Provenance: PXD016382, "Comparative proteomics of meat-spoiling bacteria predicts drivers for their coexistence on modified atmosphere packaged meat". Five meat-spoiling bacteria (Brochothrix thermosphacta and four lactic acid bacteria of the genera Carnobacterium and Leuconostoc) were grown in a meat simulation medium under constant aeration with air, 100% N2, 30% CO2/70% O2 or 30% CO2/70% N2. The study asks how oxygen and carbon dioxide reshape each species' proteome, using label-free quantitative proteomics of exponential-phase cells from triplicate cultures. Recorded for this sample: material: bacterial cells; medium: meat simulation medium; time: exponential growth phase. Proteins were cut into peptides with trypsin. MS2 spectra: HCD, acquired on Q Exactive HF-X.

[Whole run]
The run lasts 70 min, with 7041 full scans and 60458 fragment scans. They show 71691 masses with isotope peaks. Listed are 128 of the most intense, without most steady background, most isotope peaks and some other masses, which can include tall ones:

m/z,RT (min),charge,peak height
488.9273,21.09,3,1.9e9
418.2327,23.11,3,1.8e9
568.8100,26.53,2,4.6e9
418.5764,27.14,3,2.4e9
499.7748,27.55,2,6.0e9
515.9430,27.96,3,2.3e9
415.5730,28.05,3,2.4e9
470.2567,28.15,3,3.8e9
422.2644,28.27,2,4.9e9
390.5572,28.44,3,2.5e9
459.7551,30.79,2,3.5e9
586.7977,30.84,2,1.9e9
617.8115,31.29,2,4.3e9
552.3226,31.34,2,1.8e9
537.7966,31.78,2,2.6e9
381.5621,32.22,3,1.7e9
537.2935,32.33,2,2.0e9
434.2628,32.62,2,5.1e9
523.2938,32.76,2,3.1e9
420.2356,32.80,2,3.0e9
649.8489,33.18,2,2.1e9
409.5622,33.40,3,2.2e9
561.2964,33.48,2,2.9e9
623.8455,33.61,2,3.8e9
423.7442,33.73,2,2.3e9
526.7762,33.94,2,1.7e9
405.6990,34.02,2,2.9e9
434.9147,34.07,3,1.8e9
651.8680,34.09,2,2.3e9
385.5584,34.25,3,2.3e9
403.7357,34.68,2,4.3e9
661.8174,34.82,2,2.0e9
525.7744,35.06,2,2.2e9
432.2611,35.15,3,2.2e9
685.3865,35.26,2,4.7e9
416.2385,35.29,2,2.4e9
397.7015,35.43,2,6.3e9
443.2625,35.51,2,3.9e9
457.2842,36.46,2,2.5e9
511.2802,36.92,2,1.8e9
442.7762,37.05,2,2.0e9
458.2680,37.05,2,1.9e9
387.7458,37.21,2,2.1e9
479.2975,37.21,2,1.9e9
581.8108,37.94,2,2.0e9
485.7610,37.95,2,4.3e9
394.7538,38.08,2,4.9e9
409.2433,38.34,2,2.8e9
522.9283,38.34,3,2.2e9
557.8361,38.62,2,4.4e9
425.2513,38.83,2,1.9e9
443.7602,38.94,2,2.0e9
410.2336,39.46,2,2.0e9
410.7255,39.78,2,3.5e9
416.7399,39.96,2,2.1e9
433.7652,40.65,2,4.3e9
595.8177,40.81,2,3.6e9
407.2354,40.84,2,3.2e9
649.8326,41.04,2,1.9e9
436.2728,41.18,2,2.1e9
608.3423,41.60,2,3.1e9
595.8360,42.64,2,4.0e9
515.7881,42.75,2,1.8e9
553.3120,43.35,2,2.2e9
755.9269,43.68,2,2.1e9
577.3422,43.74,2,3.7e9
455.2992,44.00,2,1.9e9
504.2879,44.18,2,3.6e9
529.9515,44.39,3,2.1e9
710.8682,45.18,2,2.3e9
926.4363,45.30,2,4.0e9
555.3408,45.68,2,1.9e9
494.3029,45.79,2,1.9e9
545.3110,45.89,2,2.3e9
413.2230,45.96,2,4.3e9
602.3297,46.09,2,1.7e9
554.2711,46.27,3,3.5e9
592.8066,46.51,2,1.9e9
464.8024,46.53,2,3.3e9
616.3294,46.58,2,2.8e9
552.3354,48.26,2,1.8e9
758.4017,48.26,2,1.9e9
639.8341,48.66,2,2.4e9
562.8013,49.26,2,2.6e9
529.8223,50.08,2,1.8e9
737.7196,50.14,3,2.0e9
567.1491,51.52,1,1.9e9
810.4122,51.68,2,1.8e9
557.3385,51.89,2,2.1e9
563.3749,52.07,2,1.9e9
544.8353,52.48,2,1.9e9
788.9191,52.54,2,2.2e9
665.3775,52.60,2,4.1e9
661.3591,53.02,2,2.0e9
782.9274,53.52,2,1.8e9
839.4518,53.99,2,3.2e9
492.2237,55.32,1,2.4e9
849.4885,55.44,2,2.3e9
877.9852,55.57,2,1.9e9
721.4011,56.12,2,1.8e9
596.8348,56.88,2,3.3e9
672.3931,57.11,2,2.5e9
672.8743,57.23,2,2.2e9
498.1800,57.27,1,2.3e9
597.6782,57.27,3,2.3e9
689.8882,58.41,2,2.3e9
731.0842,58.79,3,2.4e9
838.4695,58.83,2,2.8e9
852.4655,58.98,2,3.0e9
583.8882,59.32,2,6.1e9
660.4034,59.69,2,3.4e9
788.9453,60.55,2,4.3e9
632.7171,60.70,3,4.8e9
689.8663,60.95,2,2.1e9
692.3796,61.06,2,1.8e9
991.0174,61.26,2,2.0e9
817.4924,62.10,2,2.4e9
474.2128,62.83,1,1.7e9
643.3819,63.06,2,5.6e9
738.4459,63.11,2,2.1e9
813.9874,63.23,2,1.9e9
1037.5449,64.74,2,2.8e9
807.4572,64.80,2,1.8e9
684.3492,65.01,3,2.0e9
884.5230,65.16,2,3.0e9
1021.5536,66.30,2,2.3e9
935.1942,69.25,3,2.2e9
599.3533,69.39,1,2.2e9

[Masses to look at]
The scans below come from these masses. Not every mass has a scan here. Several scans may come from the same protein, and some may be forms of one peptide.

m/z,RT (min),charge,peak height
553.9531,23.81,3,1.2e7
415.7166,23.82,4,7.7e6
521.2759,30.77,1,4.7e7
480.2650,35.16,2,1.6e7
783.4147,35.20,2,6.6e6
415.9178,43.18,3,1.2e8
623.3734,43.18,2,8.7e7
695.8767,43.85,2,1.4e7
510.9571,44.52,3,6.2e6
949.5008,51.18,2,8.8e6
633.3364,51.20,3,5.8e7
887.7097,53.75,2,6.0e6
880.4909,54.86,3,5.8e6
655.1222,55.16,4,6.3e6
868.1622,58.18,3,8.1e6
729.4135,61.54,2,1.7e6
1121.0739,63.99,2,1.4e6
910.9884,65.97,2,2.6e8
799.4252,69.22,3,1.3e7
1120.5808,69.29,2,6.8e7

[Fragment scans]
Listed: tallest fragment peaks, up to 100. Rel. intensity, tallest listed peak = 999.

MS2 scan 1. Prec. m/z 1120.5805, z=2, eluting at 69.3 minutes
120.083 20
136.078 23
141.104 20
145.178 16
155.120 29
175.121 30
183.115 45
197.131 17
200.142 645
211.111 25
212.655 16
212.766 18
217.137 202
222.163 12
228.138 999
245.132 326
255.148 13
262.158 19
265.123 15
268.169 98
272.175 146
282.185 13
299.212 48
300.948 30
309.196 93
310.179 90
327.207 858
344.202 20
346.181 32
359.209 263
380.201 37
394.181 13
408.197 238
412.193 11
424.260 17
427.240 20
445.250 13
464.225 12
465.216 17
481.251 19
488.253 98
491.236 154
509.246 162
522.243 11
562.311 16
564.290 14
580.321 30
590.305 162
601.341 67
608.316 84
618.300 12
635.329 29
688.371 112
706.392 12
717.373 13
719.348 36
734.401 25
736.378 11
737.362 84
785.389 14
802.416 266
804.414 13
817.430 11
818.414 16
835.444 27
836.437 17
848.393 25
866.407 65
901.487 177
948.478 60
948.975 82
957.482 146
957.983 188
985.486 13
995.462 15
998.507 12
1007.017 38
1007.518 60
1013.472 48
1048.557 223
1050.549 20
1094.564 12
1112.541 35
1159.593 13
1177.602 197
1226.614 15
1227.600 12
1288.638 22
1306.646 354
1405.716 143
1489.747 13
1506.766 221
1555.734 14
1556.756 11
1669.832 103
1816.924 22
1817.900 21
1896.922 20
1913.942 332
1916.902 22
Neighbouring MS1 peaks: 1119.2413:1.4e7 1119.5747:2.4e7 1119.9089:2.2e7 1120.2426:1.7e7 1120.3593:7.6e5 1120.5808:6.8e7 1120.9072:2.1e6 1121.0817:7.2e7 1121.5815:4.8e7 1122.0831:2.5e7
Best hit: NLVPFYTVEEFVNSLESPR
Match confidence: 0.99
Next best: none
Fragment matches:
- 120.083: imm F
- 136.078: imm Y
- 175.121: y1
- 197.131: int VP
- 200.142: a2
- 211.111: b2-NH3
- 217.137: int PF-CO
- 228.138: b2
- 245.132: int PF
- 255.148: y2-NH3
- 265.123: int YT
- 272.175: y2
- 299.212: a3
- 309.196: b3-H2O
- 310.179: b3-NH3
- 327.207: b3
- 344.202: int VPF
- 359.209: y3
- 394.181: int FYT-H2O
- 408.197: int PFY
- 412.193: int FYT
- 424.260: b4
- 488.253: y4
- 509.246: int PFYT
- 601.341: y5
- 608.316: int PFYTV
- 688.371: y6
- 717.373: b6-NH3
- 734.401: b6
- 737.362: int PFYTVE
- 785.389: y7-NH3
- 802.416: y7
- 817.430: b7-H2O
- 818.414: b7-NH3
- 835.444: b7
- 901.487: y8
- 948.478: y16-H2O++
- 948.975: y16-NH3++
- 957.482: y16++
- 957.983: y16++ iso1
- 998.507: y17-NH3++
- 1007.017: y17++
- 1007.518: y17++ iso1
- 1048.557: y9
- 1159.593: y10-H2O
- 1177.602: y10
- 1288.638: y11-H2O
- 1306.646: y11
- 1405.716: y12
- 1489.747: y13-NH3
- 1506.766: y13
- 1669.832: y14
- 1896.922: y16-NH3
- 1913.942: y16

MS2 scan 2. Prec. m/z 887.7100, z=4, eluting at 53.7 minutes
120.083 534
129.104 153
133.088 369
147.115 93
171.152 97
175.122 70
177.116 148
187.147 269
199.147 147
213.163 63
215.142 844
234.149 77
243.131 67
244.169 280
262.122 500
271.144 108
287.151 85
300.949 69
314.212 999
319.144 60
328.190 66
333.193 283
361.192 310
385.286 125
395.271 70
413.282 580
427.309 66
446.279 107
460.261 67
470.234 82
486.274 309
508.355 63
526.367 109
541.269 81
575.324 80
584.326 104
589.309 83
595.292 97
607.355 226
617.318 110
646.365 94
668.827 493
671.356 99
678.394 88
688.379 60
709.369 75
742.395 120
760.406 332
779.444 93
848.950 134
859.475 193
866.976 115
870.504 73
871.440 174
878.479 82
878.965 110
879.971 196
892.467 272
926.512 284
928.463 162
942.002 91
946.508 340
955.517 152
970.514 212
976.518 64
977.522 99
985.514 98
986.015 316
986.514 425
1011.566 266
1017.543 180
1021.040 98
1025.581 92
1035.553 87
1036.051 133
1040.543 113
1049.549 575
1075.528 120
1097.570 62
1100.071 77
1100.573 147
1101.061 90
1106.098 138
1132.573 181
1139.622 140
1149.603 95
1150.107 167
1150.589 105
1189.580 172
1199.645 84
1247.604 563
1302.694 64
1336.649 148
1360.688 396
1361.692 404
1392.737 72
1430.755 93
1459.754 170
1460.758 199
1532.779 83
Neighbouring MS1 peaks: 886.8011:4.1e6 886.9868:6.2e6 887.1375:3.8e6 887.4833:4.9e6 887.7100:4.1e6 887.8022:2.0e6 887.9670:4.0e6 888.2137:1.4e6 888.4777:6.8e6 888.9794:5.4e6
Best hit: RNAELSAEGFNFIGTGVSGGEEGALKGPAIMPGGQK via the M+1 peak
Match confidence: 0.99
Next best: none
Fragment matches:
- 120.083: imm F
- 129.104: y1-H2O
- 147.115: y1
- 319.144: int GFN
- 486.274: y5
- 584.326: b5
- 595.292: b11++
- 617.318: y6
- 668.827: b12++
- 671.356: b6
- 742.395: b7
- 848.950: y18++
- 871.440: b8
- 892.467: y19++
- 928.463: b9
- 942.002: y20++
- 955.517: y10
- 970.514: y21++
- 1021.040: y22++
- 1040.543: y23-H2O++
- 1049.549: y23++
- 1075.528: b10
- 1097.570: y24-NH3++
- 1106.098: y24++
- 1189.580: b11
- 1336.649: b12

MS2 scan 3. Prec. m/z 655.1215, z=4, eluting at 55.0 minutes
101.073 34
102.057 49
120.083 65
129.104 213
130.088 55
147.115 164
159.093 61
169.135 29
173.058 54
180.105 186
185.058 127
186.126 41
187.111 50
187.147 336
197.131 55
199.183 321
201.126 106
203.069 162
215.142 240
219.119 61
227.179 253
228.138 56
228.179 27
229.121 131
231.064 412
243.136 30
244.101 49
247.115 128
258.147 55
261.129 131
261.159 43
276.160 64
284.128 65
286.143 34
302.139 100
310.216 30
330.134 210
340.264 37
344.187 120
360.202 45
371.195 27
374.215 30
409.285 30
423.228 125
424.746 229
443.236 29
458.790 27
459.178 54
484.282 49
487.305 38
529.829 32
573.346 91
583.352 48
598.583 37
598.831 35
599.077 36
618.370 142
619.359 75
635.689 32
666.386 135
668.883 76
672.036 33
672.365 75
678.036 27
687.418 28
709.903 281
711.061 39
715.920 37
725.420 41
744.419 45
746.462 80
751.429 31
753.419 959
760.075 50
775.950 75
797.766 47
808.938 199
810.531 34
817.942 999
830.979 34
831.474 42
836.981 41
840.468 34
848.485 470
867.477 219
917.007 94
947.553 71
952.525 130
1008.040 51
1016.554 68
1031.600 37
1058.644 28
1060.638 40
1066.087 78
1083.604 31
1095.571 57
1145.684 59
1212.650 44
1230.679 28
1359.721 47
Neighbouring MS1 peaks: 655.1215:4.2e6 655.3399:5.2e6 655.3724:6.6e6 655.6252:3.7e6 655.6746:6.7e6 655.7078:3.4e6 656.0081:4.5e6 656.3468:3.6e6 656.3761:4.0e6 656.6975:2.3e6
Best hit: ILLM(ox)VQAGDATDKTIDAVKPFLNK
Match confidence: 0.99
Next best: none
Fragment matches:
- 101.073: imm Q
- 120.083: imm F
- 129.104: y1-H2O
- 130.088: y1-NH3
- 147.115: y1
- 199.183: a2
- 227.179: b2
- 228.179: b2 iso1
- 261.159: y2
- 340.264: b3
- 458.790: y8++
- 487.305: b4
- 618.370: y5
- 678.036: y19+++
- 687.418: y12++
- 711.061: y20+++
- 746.462: y6
- 760.075: y21+++
- 797.766: y22+++
- 830.979: y15++
- 831.474: y15++ iso1
- 917.007: y17++
- 952.525: y18++
- 1008.040: y19-NH3++
- 1016.554: y19++
- 1031.600: y9
- 1066.087: y20++

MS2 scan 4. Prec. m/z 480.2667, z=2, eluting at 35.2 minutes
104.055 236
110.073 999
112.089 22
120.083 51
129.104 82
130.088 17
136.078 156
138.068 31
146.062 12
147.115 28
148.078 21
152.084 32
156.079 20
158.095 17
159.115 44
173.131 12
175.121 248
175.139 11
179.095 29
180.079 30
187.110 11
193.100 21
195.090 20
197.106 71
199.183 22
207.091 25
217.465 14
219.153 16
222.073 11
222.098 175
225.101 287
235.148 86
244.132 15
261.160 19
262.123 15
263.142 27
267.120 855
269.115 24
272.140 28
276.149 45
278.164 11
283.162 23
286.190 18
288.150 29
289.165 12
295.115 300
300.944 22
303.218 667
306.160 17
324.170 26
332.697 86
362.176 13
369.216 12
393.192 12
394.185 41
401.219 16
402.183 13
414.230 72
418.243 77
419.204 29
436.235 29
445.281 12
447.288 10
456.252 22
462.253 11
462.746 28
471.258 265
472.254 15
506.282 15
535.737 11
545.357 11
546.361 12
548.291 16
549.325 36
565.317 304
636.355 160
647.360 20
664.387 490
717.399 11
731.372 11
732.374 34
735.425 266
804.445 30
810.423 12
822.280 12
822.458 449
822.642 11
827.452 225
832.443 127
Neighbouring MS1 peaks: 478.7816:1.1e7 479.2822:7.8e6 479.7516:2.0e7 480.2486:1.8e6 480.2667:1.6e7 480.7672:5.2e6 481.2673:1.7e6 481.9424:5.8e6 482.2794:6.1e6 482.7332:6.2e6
Best hit: HSVSIFNR
Match confidence: 0.99
Next best: none
Fragment matches:
- 110.073: imm H
- 112.089: imm R-NH3
- 120.083: imm F
- 158.095: y1-NH3
- 175.121: y1
- 197.106: a2
- 207.091: b2-H2O
- 225.101: b2
- 272.140: y2-NH3
- 289.165: y2
- 306.160: b3-H2O
- 324.170: b3
- 393.192: b4-H2O
- 436.235: y3
- 471.258: precursor-H2O++
- 506.282: b5-H2O
- 549.325: y4
- 636.355: y5
- 735.425: y6
- 804.445: y7-H2O
- 822.458: y7

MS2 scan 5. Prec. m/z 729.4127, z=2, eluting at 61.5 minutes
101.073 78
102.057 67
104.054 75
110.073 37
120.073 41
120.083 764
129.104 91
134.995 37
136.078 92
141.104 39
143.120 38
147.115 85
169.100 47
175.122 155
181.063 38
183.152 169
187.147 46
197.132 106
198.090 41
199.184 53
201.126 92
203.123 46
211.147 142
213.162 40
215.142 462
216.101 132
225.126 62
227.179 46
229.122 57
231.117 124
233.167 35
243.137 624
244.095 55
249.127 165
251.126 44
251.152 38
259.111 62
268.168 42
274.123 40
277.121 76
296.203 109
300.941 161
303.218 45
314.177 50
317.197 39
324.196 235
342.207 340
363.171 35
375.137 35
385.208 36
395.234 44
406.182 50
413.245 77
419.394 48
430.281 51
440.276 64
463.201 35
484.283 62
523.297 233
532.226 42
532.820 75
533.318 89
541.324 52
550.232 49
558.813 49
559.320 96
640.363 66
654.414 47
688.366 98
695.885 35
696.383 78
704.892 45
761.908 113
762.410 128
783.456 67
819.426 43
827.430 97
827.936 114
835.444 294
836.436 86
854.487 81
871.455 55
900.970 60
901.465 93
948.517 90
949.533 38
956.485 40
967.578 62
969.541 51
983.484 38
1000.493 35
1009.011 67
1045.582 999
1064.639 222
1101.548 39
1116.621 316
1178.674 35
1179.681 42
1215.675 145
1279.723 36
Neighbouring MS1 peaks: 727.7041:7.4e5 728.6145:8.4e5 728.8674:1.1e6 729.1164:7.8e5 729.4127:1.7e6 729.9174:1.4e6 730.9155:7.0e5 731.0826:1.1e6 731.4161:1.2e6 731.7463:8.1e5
Best hit: ELVAPIFEEIAAR
Match confidence: 0.99
Next best: none
Fragment matches:
- 102.057: a1
- 120.083: imm F
- 141.104: int AP-CO
- 169.100: int AP
- 175.122: y1
- 183.152: int PI-CO
- 211.147: int PI
- 213.162: int LV
- 215.142: a2
- 225.126: b2-H2O
- 243.137: b2
- 249.127: int FE-CO
- 259.111: int FE-H2O
- 268.168: int VAP
- 277.121: int FE
- 314.177: int EIA
- 317.197: y3
- 324.196: b3-H2O
- 342.207: b3
- 395.234: b4-H2O
- 413.245: b4
- 430.281: y4
- 523.297: y9++
- 541.324: y5-H2O
- 558.813: y10++
- 559.320: y5
- 688.366: y6
- 835.444: y7
- 948.517: y8
- 1045.582: y9
- 1116.621: y10
- 1215.675: y11

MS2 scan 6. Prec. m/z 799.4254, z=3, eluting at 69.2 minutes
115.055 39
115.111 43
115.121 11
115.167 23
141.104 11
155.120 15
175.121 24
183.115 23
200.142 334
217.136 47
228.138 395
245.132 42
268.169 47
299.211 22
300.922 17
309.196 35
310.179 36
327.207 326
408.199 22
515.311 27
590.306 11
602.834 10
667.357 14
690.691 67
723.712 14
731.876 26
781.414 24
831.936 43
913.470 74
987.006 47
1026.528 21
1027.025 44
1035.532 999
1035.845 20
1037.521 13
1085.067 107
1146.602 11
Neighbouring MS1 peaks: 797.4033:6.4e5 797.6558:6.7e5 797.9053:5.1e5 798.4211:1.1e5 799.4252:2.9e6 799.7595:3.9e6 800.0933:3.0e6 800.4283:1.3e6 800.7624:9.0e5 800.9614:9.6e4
Against scan 1, the neutral mass is about 156.11 Da heavier. Recurring here: that scan's b2, b3 and y1. Shifted by that mass, divided by the ion's charge: scan 1's y3 to 515.311 (y4 here), y16++ to 1035.532 (y17++ here), y17++ to 1085.067 (y18++ here).
Best hit: NLVPFYTVEEFVNSLESPRR
Match confidence: 0.99
Next best: none
Fragment matches:
- 175.121: y1
- 200.142: a2
- 217.136: int PF-CO
- 228.138: b2
- 245.132: int PF
- 299.211: a3
- 309.196: b3-H2O
- 310.179: b3-NH3
- 327.207: b3
- 408.199: int PFY
- 515.311: y4
- 602.834: y10++
- 667.357: y11++
- 690.691: y17+++
- 723.712: y18+++
- 731.876: y12++
- 781.414: y13++
- 831.936: y14++
- 913.470: y15++
- 987.006: y16++
- 1026.528: y17-H2O++
- 1027.025: y17-NH3++
- 1035.532: y17++
- 1085.067: y18++

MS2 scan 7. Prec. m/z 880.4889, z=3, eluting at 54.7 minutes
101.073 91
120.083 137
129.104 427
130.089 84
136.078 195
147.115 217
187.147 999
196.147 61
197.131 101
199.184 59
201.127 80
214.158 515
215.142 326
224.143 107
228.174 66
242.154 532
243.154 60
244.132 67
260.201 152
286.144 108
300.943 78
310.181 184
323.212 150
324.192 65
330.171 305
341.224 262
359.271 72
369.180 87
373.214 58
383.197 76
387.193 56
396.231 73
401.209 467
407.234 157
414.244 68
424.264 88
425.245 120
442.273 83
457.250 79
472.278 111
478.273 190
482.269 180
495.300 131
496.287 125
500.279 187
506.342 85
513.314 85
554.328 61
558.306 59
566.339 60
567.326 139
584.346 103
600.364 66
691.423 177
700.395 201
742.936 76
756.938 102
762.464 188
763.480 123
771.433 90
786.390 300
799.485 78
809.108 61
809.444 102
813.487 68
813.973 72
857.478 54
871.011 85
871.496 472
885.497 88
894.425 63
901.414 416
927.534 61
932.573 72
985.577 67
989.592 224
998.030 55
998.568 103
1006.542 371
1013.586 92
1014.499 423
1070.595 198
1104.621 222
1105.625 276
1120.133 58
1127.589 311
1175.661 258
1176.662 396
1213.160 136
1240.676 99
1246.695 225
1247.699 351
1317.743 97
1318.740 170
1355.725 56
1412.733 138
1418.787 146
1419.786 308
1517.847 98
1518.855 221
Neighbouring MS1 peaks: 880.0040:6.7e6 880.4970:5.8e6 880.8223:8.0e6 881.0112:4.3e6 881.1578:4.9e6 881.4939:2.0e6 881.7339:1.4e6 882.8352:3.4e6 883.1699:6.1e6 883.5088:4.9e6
Best hit: TIDAVKPFLNKGDILIDGGNTFYK
Match confidence: 0.99
Next best: none
Fragment matches:
- 120.083: imm F
- 129.104: y1-H2O
- 130.089: y1-NH3
- 136.078: imm Y
- 147.115: y1
- 187.147: a2
- 197.131: b2-H2O
- 215.142: b2
- 286.144: int DAV
- 310.181: y2
- 330.171: b3
- 373.214: a4
- 383.197: b4-H2O
- 401.209: b4
- 414.244: int DAVK
- 457.250: y3
- 482.269: b5-H2O
- 500.279: b5
- 558.306: y4
- 600.364: int PFLNK
- 700.395: b13++
- 756.938: b14++
- 786.390: y7
- 809.108: y22+++
- 809.444: y22+++ iso1
- 813.487: b15++
- 901.414: y8
- 927.534: b17++
- 998.030: y18-NH3++
- 1006.542: y18++
- 1014.499: y9
- 1070.595: y19++
- 1120.133: y20++
- 1127.589: y10
- 1213.160: y22++
- 1240.676: y11
- 1412.733: y13
Further peaks fit a co-eluting peptide: QIVTAAADGGIAGQFVLK [z=2] - b2 242.154, y2 260.201, b3 341.224, y3 359.271, b4 442.273, y4 506.342, b5 513.314, b6 584.346, y6 691.423, y7 762.464, y9 932.573, y10 989.592, y11 1104.621, y12 1175.661, y13 1246.695, y14 1317.743, y15 1418.787, y16 1517.847

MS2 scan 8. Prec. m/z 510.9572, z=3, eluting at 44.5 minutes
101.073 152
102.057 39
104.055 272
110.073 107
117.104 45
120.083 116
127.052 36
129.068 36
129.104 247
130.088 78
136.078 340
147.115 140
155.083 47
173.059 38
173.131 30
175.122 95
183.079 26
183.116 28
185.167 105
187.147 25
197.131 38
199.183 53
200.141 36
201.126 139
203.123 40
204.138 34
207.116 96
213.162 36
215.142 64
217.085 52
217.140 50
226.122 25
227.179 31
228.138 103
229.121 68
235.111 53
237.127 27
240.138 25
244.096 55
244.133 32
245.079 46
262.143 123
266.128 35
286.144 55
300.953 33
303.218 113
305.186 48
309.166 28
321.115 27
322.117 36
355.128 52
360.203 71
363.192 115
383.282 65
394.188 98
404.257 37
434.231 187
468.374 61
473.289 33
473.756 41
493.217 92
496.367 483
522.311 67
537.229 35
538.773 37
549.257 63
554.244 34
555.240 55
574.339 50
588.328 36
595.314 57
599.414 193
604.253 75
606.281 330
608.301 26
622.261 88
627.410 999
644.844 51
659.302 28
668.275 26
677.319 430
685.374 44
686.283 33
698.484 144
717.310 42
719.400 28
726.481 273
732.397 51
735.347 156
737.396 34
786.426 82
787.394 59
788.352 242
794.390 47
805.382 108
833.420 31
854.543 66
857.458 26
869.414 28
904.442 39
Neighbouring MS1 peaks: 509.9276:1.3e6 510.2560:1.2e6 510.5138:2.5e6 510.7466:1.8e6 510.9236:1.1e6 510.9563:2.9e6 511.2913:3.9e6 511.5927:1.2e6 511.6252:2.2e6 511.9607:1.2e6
Best hit: RILLMVQAGDATDK
Match confidence: 0.99
Next best: none
Fragment matches:
- 101.073: imm Q
- 104.055: imm M
- 129.068: int AG
- 129.104: y1-H2O
- 130.088: y1-NH3
- 147.115: y1
- 173.059: int GD
- 199.183: int IL-CO
- 200.141: int VQ-CO
- 217.085: int TD
- 227.179: int IL
- 228.138: int VQ
- 244.096: int AGD
- 244.133: y2-H2O
- 262.143: y2
- 266.128: y5-H2O++
- 363.192: y3
- 383.282: b3
- 394.188: y8-H2O++
- 434.231: y4
- 468.374: a4
- 496.367: b4
- 549.257: y5
- 599.414: a5
- 606.281: y6
- 627.410: b5
- 659.302: y7-H2O
- 677.319: y7
- 698.484: a6
- 726.481: b6
- 788.352: y8-NH3
- 805.382: y8
- 854.543: b7
- 904.442: y9

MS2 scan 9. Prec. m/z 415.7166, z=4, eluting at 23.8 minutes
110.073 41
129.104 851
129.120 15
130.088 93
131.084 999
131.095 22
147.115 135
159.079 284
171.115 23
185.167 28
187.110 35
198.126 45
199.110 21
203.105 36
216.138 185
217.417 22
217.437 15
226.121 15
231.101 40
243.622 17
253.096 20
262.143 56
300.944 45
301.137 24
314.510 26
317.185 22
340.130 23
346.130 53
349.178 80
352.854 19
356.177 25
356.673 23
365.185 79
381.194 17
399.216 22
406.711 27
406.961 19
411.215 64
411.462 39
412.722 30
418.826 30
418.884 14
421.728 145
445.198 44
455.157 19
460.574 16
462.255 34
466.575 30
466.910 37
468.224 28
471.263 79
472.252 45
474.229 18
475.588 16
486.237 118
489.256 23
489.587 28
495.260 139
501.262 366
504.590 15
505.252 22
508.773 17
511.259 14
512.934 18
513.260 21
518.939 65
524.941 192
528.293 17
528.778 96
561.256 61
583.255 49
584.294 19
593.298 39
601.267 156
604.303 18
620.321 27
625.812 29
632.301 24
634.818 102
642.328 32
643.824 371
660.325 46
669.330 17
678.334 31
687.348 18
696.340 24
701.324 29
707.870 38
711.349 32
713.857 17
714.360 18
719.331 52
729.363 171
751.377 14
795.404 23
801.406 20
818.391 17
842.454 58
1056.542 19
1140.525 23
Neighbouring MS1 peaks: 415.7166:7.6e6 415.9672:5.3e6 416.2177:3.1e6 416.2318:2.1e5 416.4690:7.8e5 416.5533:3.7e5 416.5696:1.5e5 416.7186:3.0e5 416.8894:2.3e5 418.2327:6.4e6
Best hit: SASKTEDVIKDHSDK
Match confidence: 0.99
Next best: none
Fragment matches:
- 110.073: imm H
- 129.104: y1-H2O
- 130.088: y1-NH3
- 131.084: a2
- 147.115: y1
- 159.079: b2
- 198.126: int SK-H2O
- 203.105: int TE-CO
- 216.138: int SK
- 231.101: int TE
- 243.622: y4++
- 253.096: int DH
- 262.143: y2
- 301.137: y5++
- 314.510: y8+++
- 317.185: int SKT
- 340.130: int DHS
- 346.130: int TED
- 349.178: y3
- 352.854: y9+++
- 356.177: y6-H2O++
- 356.673: y6-NH3++
- 365.185: y6++
- 381.194: int KDH
- 411.215: precursor-H2O++++
- 411.462: precursor-NH3++++
- 412.722: y7-H2O++
- 421.728: y7++
- 445.198: int TEDV
- 455.157: int DHSD
- 462.255: y8-H2O++
- 466.910: b13+++
- 468.224: y4-H2O
- 471.263: y8++
- 472.252: y12+++
- 474.229: int KTED
- 486.237: y4
- 501.262: y13+++
- 505.252: b14+++
- 524.941: y14+++
- 528.778: y9++
- 583.255: y5-H2O
- 584.294: y10-H2O++
- 593.298: y10++
- 601.267: y5
- 604.303: b6
- 634.818: y11-H2O++
- 643.824: y11++
- 701.324: b7-H2O
- 707.870: y12++
- 711.349: y6-H2O
- 719.331: b7
- 729.363: y6
- 842.454: y7
- 1056.542: y9

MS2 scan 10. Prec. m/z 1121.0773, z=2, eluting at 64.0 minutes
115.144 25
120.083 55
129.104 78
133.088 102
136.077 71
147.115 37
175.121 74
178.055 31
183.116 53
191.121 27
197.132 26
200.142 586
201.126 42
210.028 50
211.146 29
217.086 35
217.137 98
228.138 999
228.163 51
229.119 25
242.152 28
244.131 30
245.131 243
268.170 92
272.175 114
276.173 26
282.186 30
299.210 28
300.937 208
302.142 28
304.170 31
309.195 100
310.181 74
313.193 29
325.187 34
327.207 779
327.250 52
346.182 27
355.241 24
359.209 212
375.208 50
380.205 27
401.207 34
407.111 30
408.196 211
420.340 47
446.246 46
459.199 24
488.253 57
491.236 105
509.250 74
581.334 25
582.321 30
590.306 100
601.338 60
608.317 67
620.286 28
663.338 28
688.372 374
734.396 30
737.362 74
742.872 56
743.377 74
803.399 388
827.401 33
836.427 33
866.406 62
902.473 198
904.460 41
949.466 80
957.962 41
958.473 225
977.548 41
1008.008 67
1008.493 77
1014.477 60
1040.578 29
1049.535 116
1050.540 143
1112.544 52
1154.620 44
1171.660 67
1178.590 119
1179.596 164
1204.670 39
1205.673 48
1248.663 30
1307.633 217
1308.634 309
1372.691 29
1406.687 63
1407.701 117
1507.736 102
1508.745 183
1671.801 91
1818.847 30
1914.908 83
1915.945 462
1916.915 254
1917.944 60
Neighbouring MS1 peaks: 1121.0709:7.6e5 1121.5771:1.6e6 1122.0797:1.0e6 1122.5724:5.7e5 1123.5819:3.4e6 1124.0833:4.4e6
Compared with scan 1, this peptide measures about 0.99 Da heavier. The peaks in common include scan 1's b3, b6, y1, y2, y3, y4, y5 and y6. Shifted by that mass: scan 1's y7 to 803.399, y8 to 902.473, y9 to 1049.535, y10 to 1178.590, y11 to 1307.633.
Best hit: NLVPFYTVEEFVN(deam)SLESPR
Match confidence: 0.99
Next best: none
Fragment matches:
- 120.083: imm F
- 136.077: imm Y
- 175.121: y1
- 183.116: int TV-H2O
- 197.132: int VP
- 200.142: a2
- 201.126: int TV
- 217.086: int ES
- 217.137: int PF-CO
- 228.138: b2
- 229.119: int VE
- 245.131: int PF
- 272.175: y2
- 299.210: a3
- 309.195: b3-H2O
- 310.181: b3-NH3
- 327.207: b3
- 359.209: y3
- 408.196: int PFY
- 488.253: y4
- 509.250: int PFYT
- 601.338: y5
- 608.317: int PFYTV
- 688.372: y6
- 734.396: b6
- 737.362: int PFYTVE
- 803.399: y7
- 827.401: y14-NH3++
- 902.473: y8
- 949.466: y16-NH3++
- 957.962: y16++
- 1049.535: y9
- 1050.540: y9 iso1
- 1112.544: precursor-NH3++
- 1178.590: y10
- 1179.596: y10 iso1
- 1307.633: y11
- 1308.634: y11 iso1
- 1406.687: y12
- 1507.736: y13
- 1508.745: y13 iso1

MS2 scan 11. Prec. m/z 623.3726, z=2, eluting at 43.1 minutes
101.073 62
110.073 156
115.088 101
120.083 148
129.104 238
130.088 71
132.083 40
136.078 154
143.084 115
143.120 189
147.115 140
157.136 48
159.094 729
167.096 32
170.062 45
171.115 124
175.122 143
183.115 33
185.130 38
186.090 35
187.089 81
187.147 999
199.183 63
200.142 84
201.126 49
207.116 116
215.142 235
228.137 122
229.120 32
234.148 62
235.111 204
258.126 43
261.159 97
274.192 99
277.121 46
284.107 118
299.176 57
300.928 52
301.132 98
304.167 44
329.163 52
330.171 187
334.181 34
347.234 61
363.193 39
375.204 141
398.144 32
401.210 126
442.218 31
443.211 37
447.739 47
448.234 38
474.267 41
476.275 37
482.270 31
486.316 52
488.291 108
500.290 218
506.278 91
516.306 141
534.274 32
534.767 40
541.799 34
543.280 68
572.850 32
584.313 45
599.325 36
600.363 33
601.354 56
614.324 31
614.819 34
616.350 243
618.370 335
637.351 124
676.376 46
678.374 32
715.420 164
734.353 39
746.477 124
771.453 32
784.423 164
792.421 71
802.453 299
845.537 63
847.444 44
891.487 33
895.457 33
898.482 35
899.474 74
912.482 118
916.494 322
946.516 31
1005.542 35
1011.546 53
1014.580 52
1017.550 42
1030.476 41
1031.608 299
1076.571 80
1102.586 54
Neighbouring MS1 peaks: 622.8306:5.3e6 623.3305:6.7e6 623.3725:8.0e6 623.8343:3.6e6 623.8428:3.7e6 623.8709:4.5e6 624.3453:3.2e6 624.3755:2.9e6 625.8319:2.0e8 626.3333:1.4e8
Relative to scan 7, the neutral mass is about 1393.71 Da lighter. Recurring here: that scan's b2, b3, b4 and y1. Moved by the same mass, divided by the ion's charge: that scan's y22++ to 516.306 (y9++ here).
Best hit: TIDAVKPFLNK
Match confidence: 0.99
Next best: none
Fragment matches:
- 120.083: imm F
- 129.104: y1-H2O
- 130.088: y1-NH3
- 147.115: y1
- 187.147: a2
- 215.142: b2
- 261.159: y2
- 330.171: b3
- 401.210: b4
- 482.270: b5-H2O
- 486.316: int KPFL
- 516.306: y9++
- 572.850: y10++
- 618.370: y5
- 845.537: y7
- 1014.580: y9-NH3
- 1031.608: y9
Further peaks fit a co-eluting peptide: AVANVNTTISEK [z=2] - b2 171.115, y3 363.193, y4 476.275, y6 678.374, y7 792.421, y8 891.487, y9 1005.542, y10 1076.571

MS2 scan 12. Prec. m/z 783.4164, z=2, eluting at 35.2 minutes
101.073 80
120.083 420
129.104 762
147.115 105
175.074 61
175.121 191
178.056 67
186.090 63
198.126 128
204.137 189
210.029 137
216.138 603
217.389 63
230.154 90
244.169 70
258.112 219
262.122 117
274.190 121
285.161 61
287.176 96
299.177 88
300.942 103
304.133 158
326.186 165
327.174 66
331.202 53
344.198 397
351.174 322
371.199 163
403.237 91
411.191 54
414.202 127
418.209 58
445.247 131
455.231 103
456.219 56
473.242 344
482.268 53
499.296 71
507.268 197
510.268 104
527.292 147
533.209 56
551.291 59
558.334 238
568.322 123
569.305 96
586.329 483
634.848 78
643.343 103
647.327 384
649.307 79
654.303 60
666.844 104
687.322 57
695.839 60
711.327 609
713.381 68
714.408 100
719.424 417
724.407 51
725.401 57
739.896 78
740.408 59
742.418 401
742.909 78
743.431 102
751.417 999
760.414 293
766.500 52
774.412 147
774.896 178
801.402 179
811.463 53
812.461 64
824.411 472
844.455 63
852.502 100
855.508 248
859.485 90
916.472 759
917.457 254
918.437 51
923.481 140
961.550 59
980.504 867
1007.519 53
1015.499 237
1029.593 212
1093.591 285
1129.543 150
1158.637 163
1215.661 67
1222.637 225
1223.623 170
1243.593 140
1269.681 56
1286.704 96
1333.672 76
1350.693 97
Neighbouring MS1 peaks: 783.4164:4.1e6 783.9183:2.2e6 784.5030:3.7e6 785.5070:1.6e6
Best hit: SKQEIGVIGM(ox)GVM(ox)GK
Match confidence: 0.99
Next best: none
Fragment matches:
- 101.073: imm Q
- 129.104: y1-H2O
- 147.115: y1
- 198.126: b2-H2O
- 204.137: y2
- 216.138: b2
- 258.112: int QE
- 287.176: y3-CH4SO
- 326.186: b3-H2O
- 327.174: b3-NH3
- 344.198: b3
- 351.174: y3
- 371.199: int QEI
- 445.247: a4
- 455.231: b4-H2O
- 456.219: b4-NH3
- 473.242: b4
- 499.296: int KQEI
- 507.268: y5
- 558.334: a5
- 568.322: b5-H2O
- 569.305: b5-NH3
- 586.329: b5
- 643.343: b6
- 647.327: y7-CH4SO
- 654.303: y6
- 666.844: y13-H2O++
- 711.327: y7
- 724.407: b7-H2O
- 725.401: b7-NH3
- 739.896: y14++
- 742.418: b7
- 751.417: precursor-CH4SO++
- 760.414: y8-CH4SO
- 774.412: precursor-H2O++
- 774.896: precursor-NH3++
- 824.411: y8
- 855.508: b8
- 859.485: y9-CH4SO
- 923.481: y9
- 980.504: y10
- 1029.593: y11-CH4SO
- 1093.591: y11
- 1158.637: y12-CH4SO
- 1215.661: b12
- 1222.637: y12
- 1286.704: y13-CH4SO
- 1333.672: y13-NH3
- 1350.693: y13

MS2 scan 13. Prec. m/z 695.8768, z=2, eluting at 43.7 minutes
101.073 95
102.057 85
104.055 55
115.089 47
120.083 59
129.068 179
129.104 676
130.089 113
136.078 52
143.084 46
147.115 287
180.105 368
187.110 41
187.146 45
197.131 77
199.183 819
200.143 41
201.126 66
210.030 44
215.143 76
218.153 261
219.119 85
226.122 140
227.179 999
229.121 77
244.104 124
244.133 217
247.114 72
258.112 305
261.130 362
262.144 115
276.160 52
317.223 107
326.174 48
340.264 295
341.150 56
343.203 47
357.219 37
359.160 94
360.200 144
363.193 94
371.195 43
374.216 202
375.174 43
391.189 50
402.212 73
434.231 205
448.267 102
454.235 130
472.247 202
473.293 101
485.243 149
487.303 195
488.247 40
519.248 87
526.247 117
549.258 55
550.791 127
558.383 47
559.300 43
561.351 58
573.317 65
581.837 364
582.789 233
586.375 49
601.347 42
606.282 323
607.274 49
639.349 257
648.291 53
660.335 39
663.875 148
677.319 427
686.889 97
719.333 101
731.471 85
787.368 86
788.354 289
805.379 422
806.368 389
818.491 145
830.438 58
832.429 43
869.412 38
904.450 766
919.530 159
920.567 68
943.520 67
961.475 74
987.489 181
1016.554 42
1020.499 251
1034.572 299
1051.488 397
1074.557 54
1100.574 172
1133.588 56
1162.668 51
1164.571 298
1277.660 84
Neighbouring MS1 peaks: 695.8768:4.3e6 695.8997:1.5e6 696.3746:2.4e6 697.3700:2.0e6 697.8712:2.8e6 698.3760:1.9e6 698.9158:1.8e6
Relative to scan 3, this peptide measures about 1226.72 Da lighter. Shared peaks include that scan's b2, b3, b4 and y1.
Best hit: ILLM(ox)VQAGDATDK
Match confidence: 0.99
Next best: none
Fragment matches:
- 101.073: imm Q
- 104.055: imm M
- 129.104: y1-H2O
- 130.089: y1-NH3
- 147.115: y1
- 199.183: a2
- 219.119: int M(ox)V-CO
- 227.179: b2
- 244.133: y2-H2O
- 247.114: int M(ox)V
- 261.130: int LM(ox)
- 262.144: y2
- 340.264: b3
- 360.200: int LM(ox)V
- 363.193: y3
- 374.216: int LLM(ox)
- 375.174: int M(ox)VQ
- 434.231: y4
- 487.303: b4
- 526.247: y10++
- 549.258: y5
- 550.791: y11-CH4SO++
- 582.789: y11++
- 586.375: b5
- 606.282: y6
- 663.875: precursor-CH4SO++
- 677.319: y7
- 787.368: y8-H2O
- 788.354: y8-NH3
- 805.379: y8
- 904.450: y9
- 987.489: y10-CH4SO
- 1051.488: y10
- 1100.574: y11-CH4SO
- 1164.571: y11
- 1277.660: y12
Further peaks fit a co-eluting peptide: GAEITISAEGADEK [z=2] - b2 129.068, b3 258.112, y2 276.160, y3 391.189, b5 472.247, y5 519.248, y6 648.291, y7 719.333, y8 806.368, y10 1020.499, y11 1133.588

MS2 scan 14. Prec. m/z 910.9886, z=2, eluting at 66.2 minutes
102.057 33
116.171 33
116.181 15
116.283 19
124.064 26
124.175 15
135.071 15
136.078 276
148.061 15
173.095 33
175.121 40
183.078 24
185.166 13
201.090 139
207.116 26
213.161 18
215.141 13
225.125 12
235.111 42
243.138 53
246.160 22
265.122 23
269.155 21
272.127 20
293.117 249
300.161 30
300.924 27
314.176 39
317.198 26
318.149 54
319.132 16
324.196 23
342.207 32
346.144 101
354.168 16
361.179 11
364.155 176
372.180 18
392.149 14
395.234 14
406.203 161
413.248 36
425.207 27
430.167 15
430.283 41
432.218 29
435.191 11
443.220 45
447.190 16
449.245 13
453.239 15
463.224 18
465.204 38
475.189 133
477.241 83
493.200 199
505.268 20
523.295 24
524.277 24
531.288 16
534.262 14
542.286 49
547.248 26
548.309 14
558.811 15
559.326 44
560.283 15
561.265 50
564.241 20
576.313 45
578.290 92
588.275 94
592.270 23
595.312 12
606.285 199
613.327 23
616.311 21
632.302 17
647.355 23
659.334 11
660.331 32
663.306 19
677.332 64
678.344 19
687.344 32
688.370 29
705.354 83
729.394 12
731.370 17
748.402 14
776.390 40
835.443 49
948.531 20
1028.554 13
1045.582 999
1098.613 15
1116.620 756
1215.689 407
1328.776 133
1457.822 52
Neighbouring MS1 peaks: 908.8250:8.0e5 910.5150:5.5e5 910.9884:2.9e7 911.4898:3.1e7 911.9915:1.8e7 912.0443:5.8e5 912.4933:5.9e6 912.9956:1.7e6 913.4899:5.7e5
Relative to scan 5, this peptide measures about 363.15 Da heavier. The peaks in common include scan 5's y6, y7, y8, y9, y9++, y10, y10++ and y11. Moved by the same mass: scan 5's b2 to 606.285 (b5 here), b3 to 705.354 (b6 here), b4 to 776.390 (b7 here).
Best hit: EAYELVAPIFEEIAAR
Match confidence: 0.99
Next best: none
Fragment matches:
- 102.057: a1
- 136.078: imm Y
- 173.095: a2
- 175.121: y1
- 183.078: b2-H2O
- 185.166: int LV-CO
- 201.090: b2
- 207.116: int AY-CO
- 213.161: int LV
- 215.141: int EL-CO
- 225.125: int EL-H2O
- 235.111: int AY
- 243.138: int EL
- 246.160: y2
- 265.122: int YE-CO
- 293.117: int YE
- 314.176: int EIA
- 317.198: y3
- 324.196: int ELV-H2O
- 342.207: int ELV
- 346.144: b3-H2O
- 354.168: int EEI-H2O
- 364.155: b3
- 372.180: int EEI
- 406.203: int YEL
- 413.248: int ELVA
- 430.283: y4
- 443.220: int EEIA
- 465.204: a4
- 475.189: b4-H2O
- 477.241: int AYEL
- 493.200: b4
- 523.295: y9++
- 558.811: y10++
- 559.326: y5
- 578.290: a5
- 588.275: b5-H2O
- 606.285: b5
- 616.311: int PIFEE
- 687.344: b6-H2O
- 688.370: y6
- 705.354: b6
- 729.394: int PIFEEI
- 748.402: a7
- 776.390: b7
- 835.443: y7
- 948.531: y8
- 1028.554: y9-NH3
- 1045.582: y9
- 1098.613: y10-H2O
- 1116.620: y10
- 1215.689: y11
- 1328.776: y12
- 1457.822: y13

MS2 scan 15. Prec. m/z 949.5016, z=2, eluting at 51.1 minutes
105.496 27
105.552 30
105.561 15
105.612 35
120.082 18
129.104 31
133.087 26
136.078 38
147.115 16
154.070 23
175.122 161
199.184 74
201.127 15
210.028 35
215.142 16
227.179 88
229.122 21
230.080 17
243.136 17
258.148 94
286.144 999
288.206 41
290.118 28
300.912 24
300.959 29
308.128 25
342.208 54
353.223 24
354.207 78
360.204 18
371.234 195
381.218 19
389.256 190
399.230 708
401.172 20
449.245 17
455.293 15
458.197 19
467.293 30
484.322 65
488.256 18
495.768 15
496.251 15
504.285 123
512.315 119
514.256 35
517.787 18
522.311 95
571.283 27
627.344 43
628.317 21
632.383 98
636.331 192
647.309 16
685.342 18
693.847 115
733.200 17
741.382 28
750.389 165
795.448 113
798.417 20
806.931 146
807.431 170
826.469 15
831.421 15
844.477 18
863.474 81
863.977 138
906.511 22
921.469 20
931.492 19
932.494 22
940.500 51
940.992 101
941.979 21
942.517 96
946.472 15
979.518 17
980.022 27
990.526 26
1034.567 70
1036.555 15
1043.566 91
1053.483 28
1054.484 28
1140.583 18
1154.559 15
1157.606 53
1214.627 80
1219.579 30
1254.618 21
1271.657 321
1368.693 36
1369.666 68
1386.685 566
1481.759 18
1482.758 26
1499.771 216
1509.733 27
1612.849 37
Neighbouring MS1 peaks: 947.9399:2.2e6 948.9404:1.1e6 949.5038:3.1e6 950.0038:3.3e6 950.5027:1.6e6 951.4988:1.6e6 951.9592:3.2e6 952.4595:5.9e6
Best hit: GDILIDGGNTFYKDTIR
Match confidence: 0.99
Next best: none
Fragment matches:
- 120.082: imm F
- 136.078: imm Y
- 175.122: y1
- 199.184: int IL-CO
- 201.127: int DI-CO
- 215.142: int TI
- 227.179: int IL
- 229.122: int DI
- 230.080: int DGG
- 258.148: a3
- 286.144: b3
- 288.206: y2
- 342.208: int DIL
- 371.234: a4
- 381.218: b4-H2O
- 389.256: y3
- 399.230: b4
- 455.293: int DILI
- 484.322: a5
- 504.285: y4
- 512.315: b5
- 627.344: b6
- 632.383: y5
- 636.331: y11++
- 693.847: y12++
- 741.382: b8
- 750.389: y13++
- 795.448: y6
- 798.417: y14-NH3++
- 806.931: y14++
- 807.431: y14++ iso1
- 863.474: y15++
- 863.977: y15++ iso1
- 940.500: precursor-H2O++
- 940.992: precursor-NH3++
- 942.517: y7
- 1043.566: y8
- 1140.583: y9-NH3
- 1157.606: y9
- 1214.627: y10
- 1254.618: y11-NH3
- 1271.657: y11
- 1369.666: y12-NH3
- 1386.685: y12
- 1481.759: y13-H2O
- 1482.758: y13-H2O iso1
- 1499.771: y13
- 1509.733: b14
- 1612.849: y14

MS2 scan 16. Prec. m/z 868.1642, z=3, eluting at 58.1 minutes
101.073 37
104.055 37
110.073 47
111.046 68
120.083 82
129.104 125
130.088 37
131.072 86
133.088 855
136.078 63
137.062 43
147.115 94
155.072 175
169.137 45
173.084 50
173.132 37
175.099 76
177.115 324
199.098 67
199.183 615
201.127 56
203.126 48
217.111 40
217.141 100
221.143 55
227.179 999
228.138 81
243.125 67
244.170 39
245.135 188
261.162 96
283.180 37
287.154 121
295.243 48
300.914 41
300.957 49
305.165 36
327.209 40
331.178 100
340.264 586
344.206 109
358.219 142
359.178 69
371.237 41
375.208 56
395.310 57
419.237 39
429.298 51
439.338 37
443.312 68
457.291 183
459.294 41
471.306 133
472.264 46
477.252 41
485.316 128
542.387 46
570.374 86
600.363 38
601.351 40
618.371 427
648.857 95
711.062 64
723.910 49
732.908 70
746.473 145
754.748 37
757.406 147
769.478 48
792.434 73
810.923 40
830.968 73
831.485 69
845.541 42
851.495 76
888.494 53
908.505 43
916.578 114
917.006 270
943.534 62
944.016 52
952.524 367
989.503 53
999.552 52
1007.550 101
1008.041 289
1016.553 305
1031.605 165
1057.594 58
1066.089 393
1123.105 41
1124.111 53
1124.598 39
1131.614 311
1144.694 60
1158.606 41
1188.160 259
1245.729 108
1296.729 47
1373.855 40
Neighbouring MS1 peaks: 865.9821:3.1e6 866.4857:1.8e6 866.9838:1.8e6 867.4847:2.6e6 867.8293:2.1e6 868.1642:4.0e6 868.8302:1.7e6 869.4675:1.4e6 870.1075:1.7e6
Best hit: ILLMVQAGDATDKTIDAVKPFLNK via the M+1 peak
Match confidence: 0.99
Next best: none
Fragment matches:
- 101.073: imm Q
- 104.055: imm M
- 120.083: imm F
- 129.104: y1-H2O
- 130.088: y1-NH3
- 147.115: y1
- 199.183: a2
- 217.141: int LM-CO
- 227.179: b2
- 228.138: int VQ
- 245.135: int LM
- 261.162: y4++
- 340.264: b3
- 344.206: int LMV
- 358.219: int LLM
- 359.178: int MVQ
- 375.208: int FLN
- 443.312: a4
- 457.291: int LLMV
- 471.306: b4
- 472.264: int LMVQ
- 570.374: b5
- 618.371: y5
- 746.473: y6
- 754.748: y21+++
- 769.478: b7
- 792.434: y22+++
- 845.541: y7
- 888.494: y16++
- 916.578: y8
- 917.006: y17++
- 944.016: y18-NH3++
- 952.524: y18++
- 1007.550: y19-H2O++
- 1008.041: y19-NH3++
- 1016.553: y19++
- 1031.605: y9
- 1066.089: y20++
- 1123.105: y21-NH3++
- 1131.614: y21++
- 1144.694: y10
- 1188.160: y22++
- 1245.729: y11

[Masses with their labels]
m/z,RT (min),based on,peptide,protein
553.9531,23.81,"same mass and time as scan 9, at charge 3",SASKTEDVIKDHSDK,gndA
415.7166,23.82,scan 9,SASKTEDVIKDHSDK,gndA
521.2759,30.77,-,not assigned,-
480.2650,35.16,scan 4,HSVSIFNR,gndA
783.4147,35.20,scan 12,SKQEIGVIGM(ox)GVM(ox)GK,gndA
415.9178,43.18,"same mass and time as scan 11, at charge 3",TIDAVKPFLNK,gndA
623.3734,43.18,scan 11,TIDAVKPFLNK,gndA
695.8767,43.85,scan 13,ILLM(ox)VQAGDATDK,gndA
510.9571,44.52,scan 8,RILLMVQAGDATDK,gndA
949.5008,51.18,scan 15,GDILIDGGNTFYKDTIR,gndA
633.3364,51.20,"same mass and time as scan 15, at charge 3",GDILIDGGNTFYKDTIR,gndA
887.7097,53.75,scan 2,RNAELSAEGFNFIGTGVSGGEEGALKGPAIMPGGQK via the M+1 peak,gndA
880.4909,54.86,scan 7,TIDAVKPFLNKGDILIDGGNTFYK,gndA
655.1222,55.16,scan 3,ILLM(ox)VQAGDATDKTIDAVKPFLNK,gndA
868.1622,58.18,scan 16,ILLMVQAGDATDKTIDAVKPFLNK via the M+1 peak,gndA
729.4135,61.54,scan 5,ELVAPIFEEIAAR,gndA
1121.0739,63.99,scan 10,NLVPFYTVEEFVN(deam)SLESPR,gndA
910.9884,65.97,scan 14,EAYELVAPIFEEIAAR,gndA
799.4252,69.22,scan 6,NLVPFYTVEEFVNSLESPRR,gndA
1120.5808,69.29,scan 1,NLVPFYTVEEFVNSLESPR,gndA

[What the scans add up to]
- Scans 1, 2, 3, 4, 5, 6, 7, 8, 9, 10, 11, 12, 13, 14, 15 and 16: 14 peptides of 6-phosphogluconate dehydrogenase, decarboxylating (gndA, A0A1D2LDY5). These scans cover residues 2-16 and 27-162 of its 471 residues.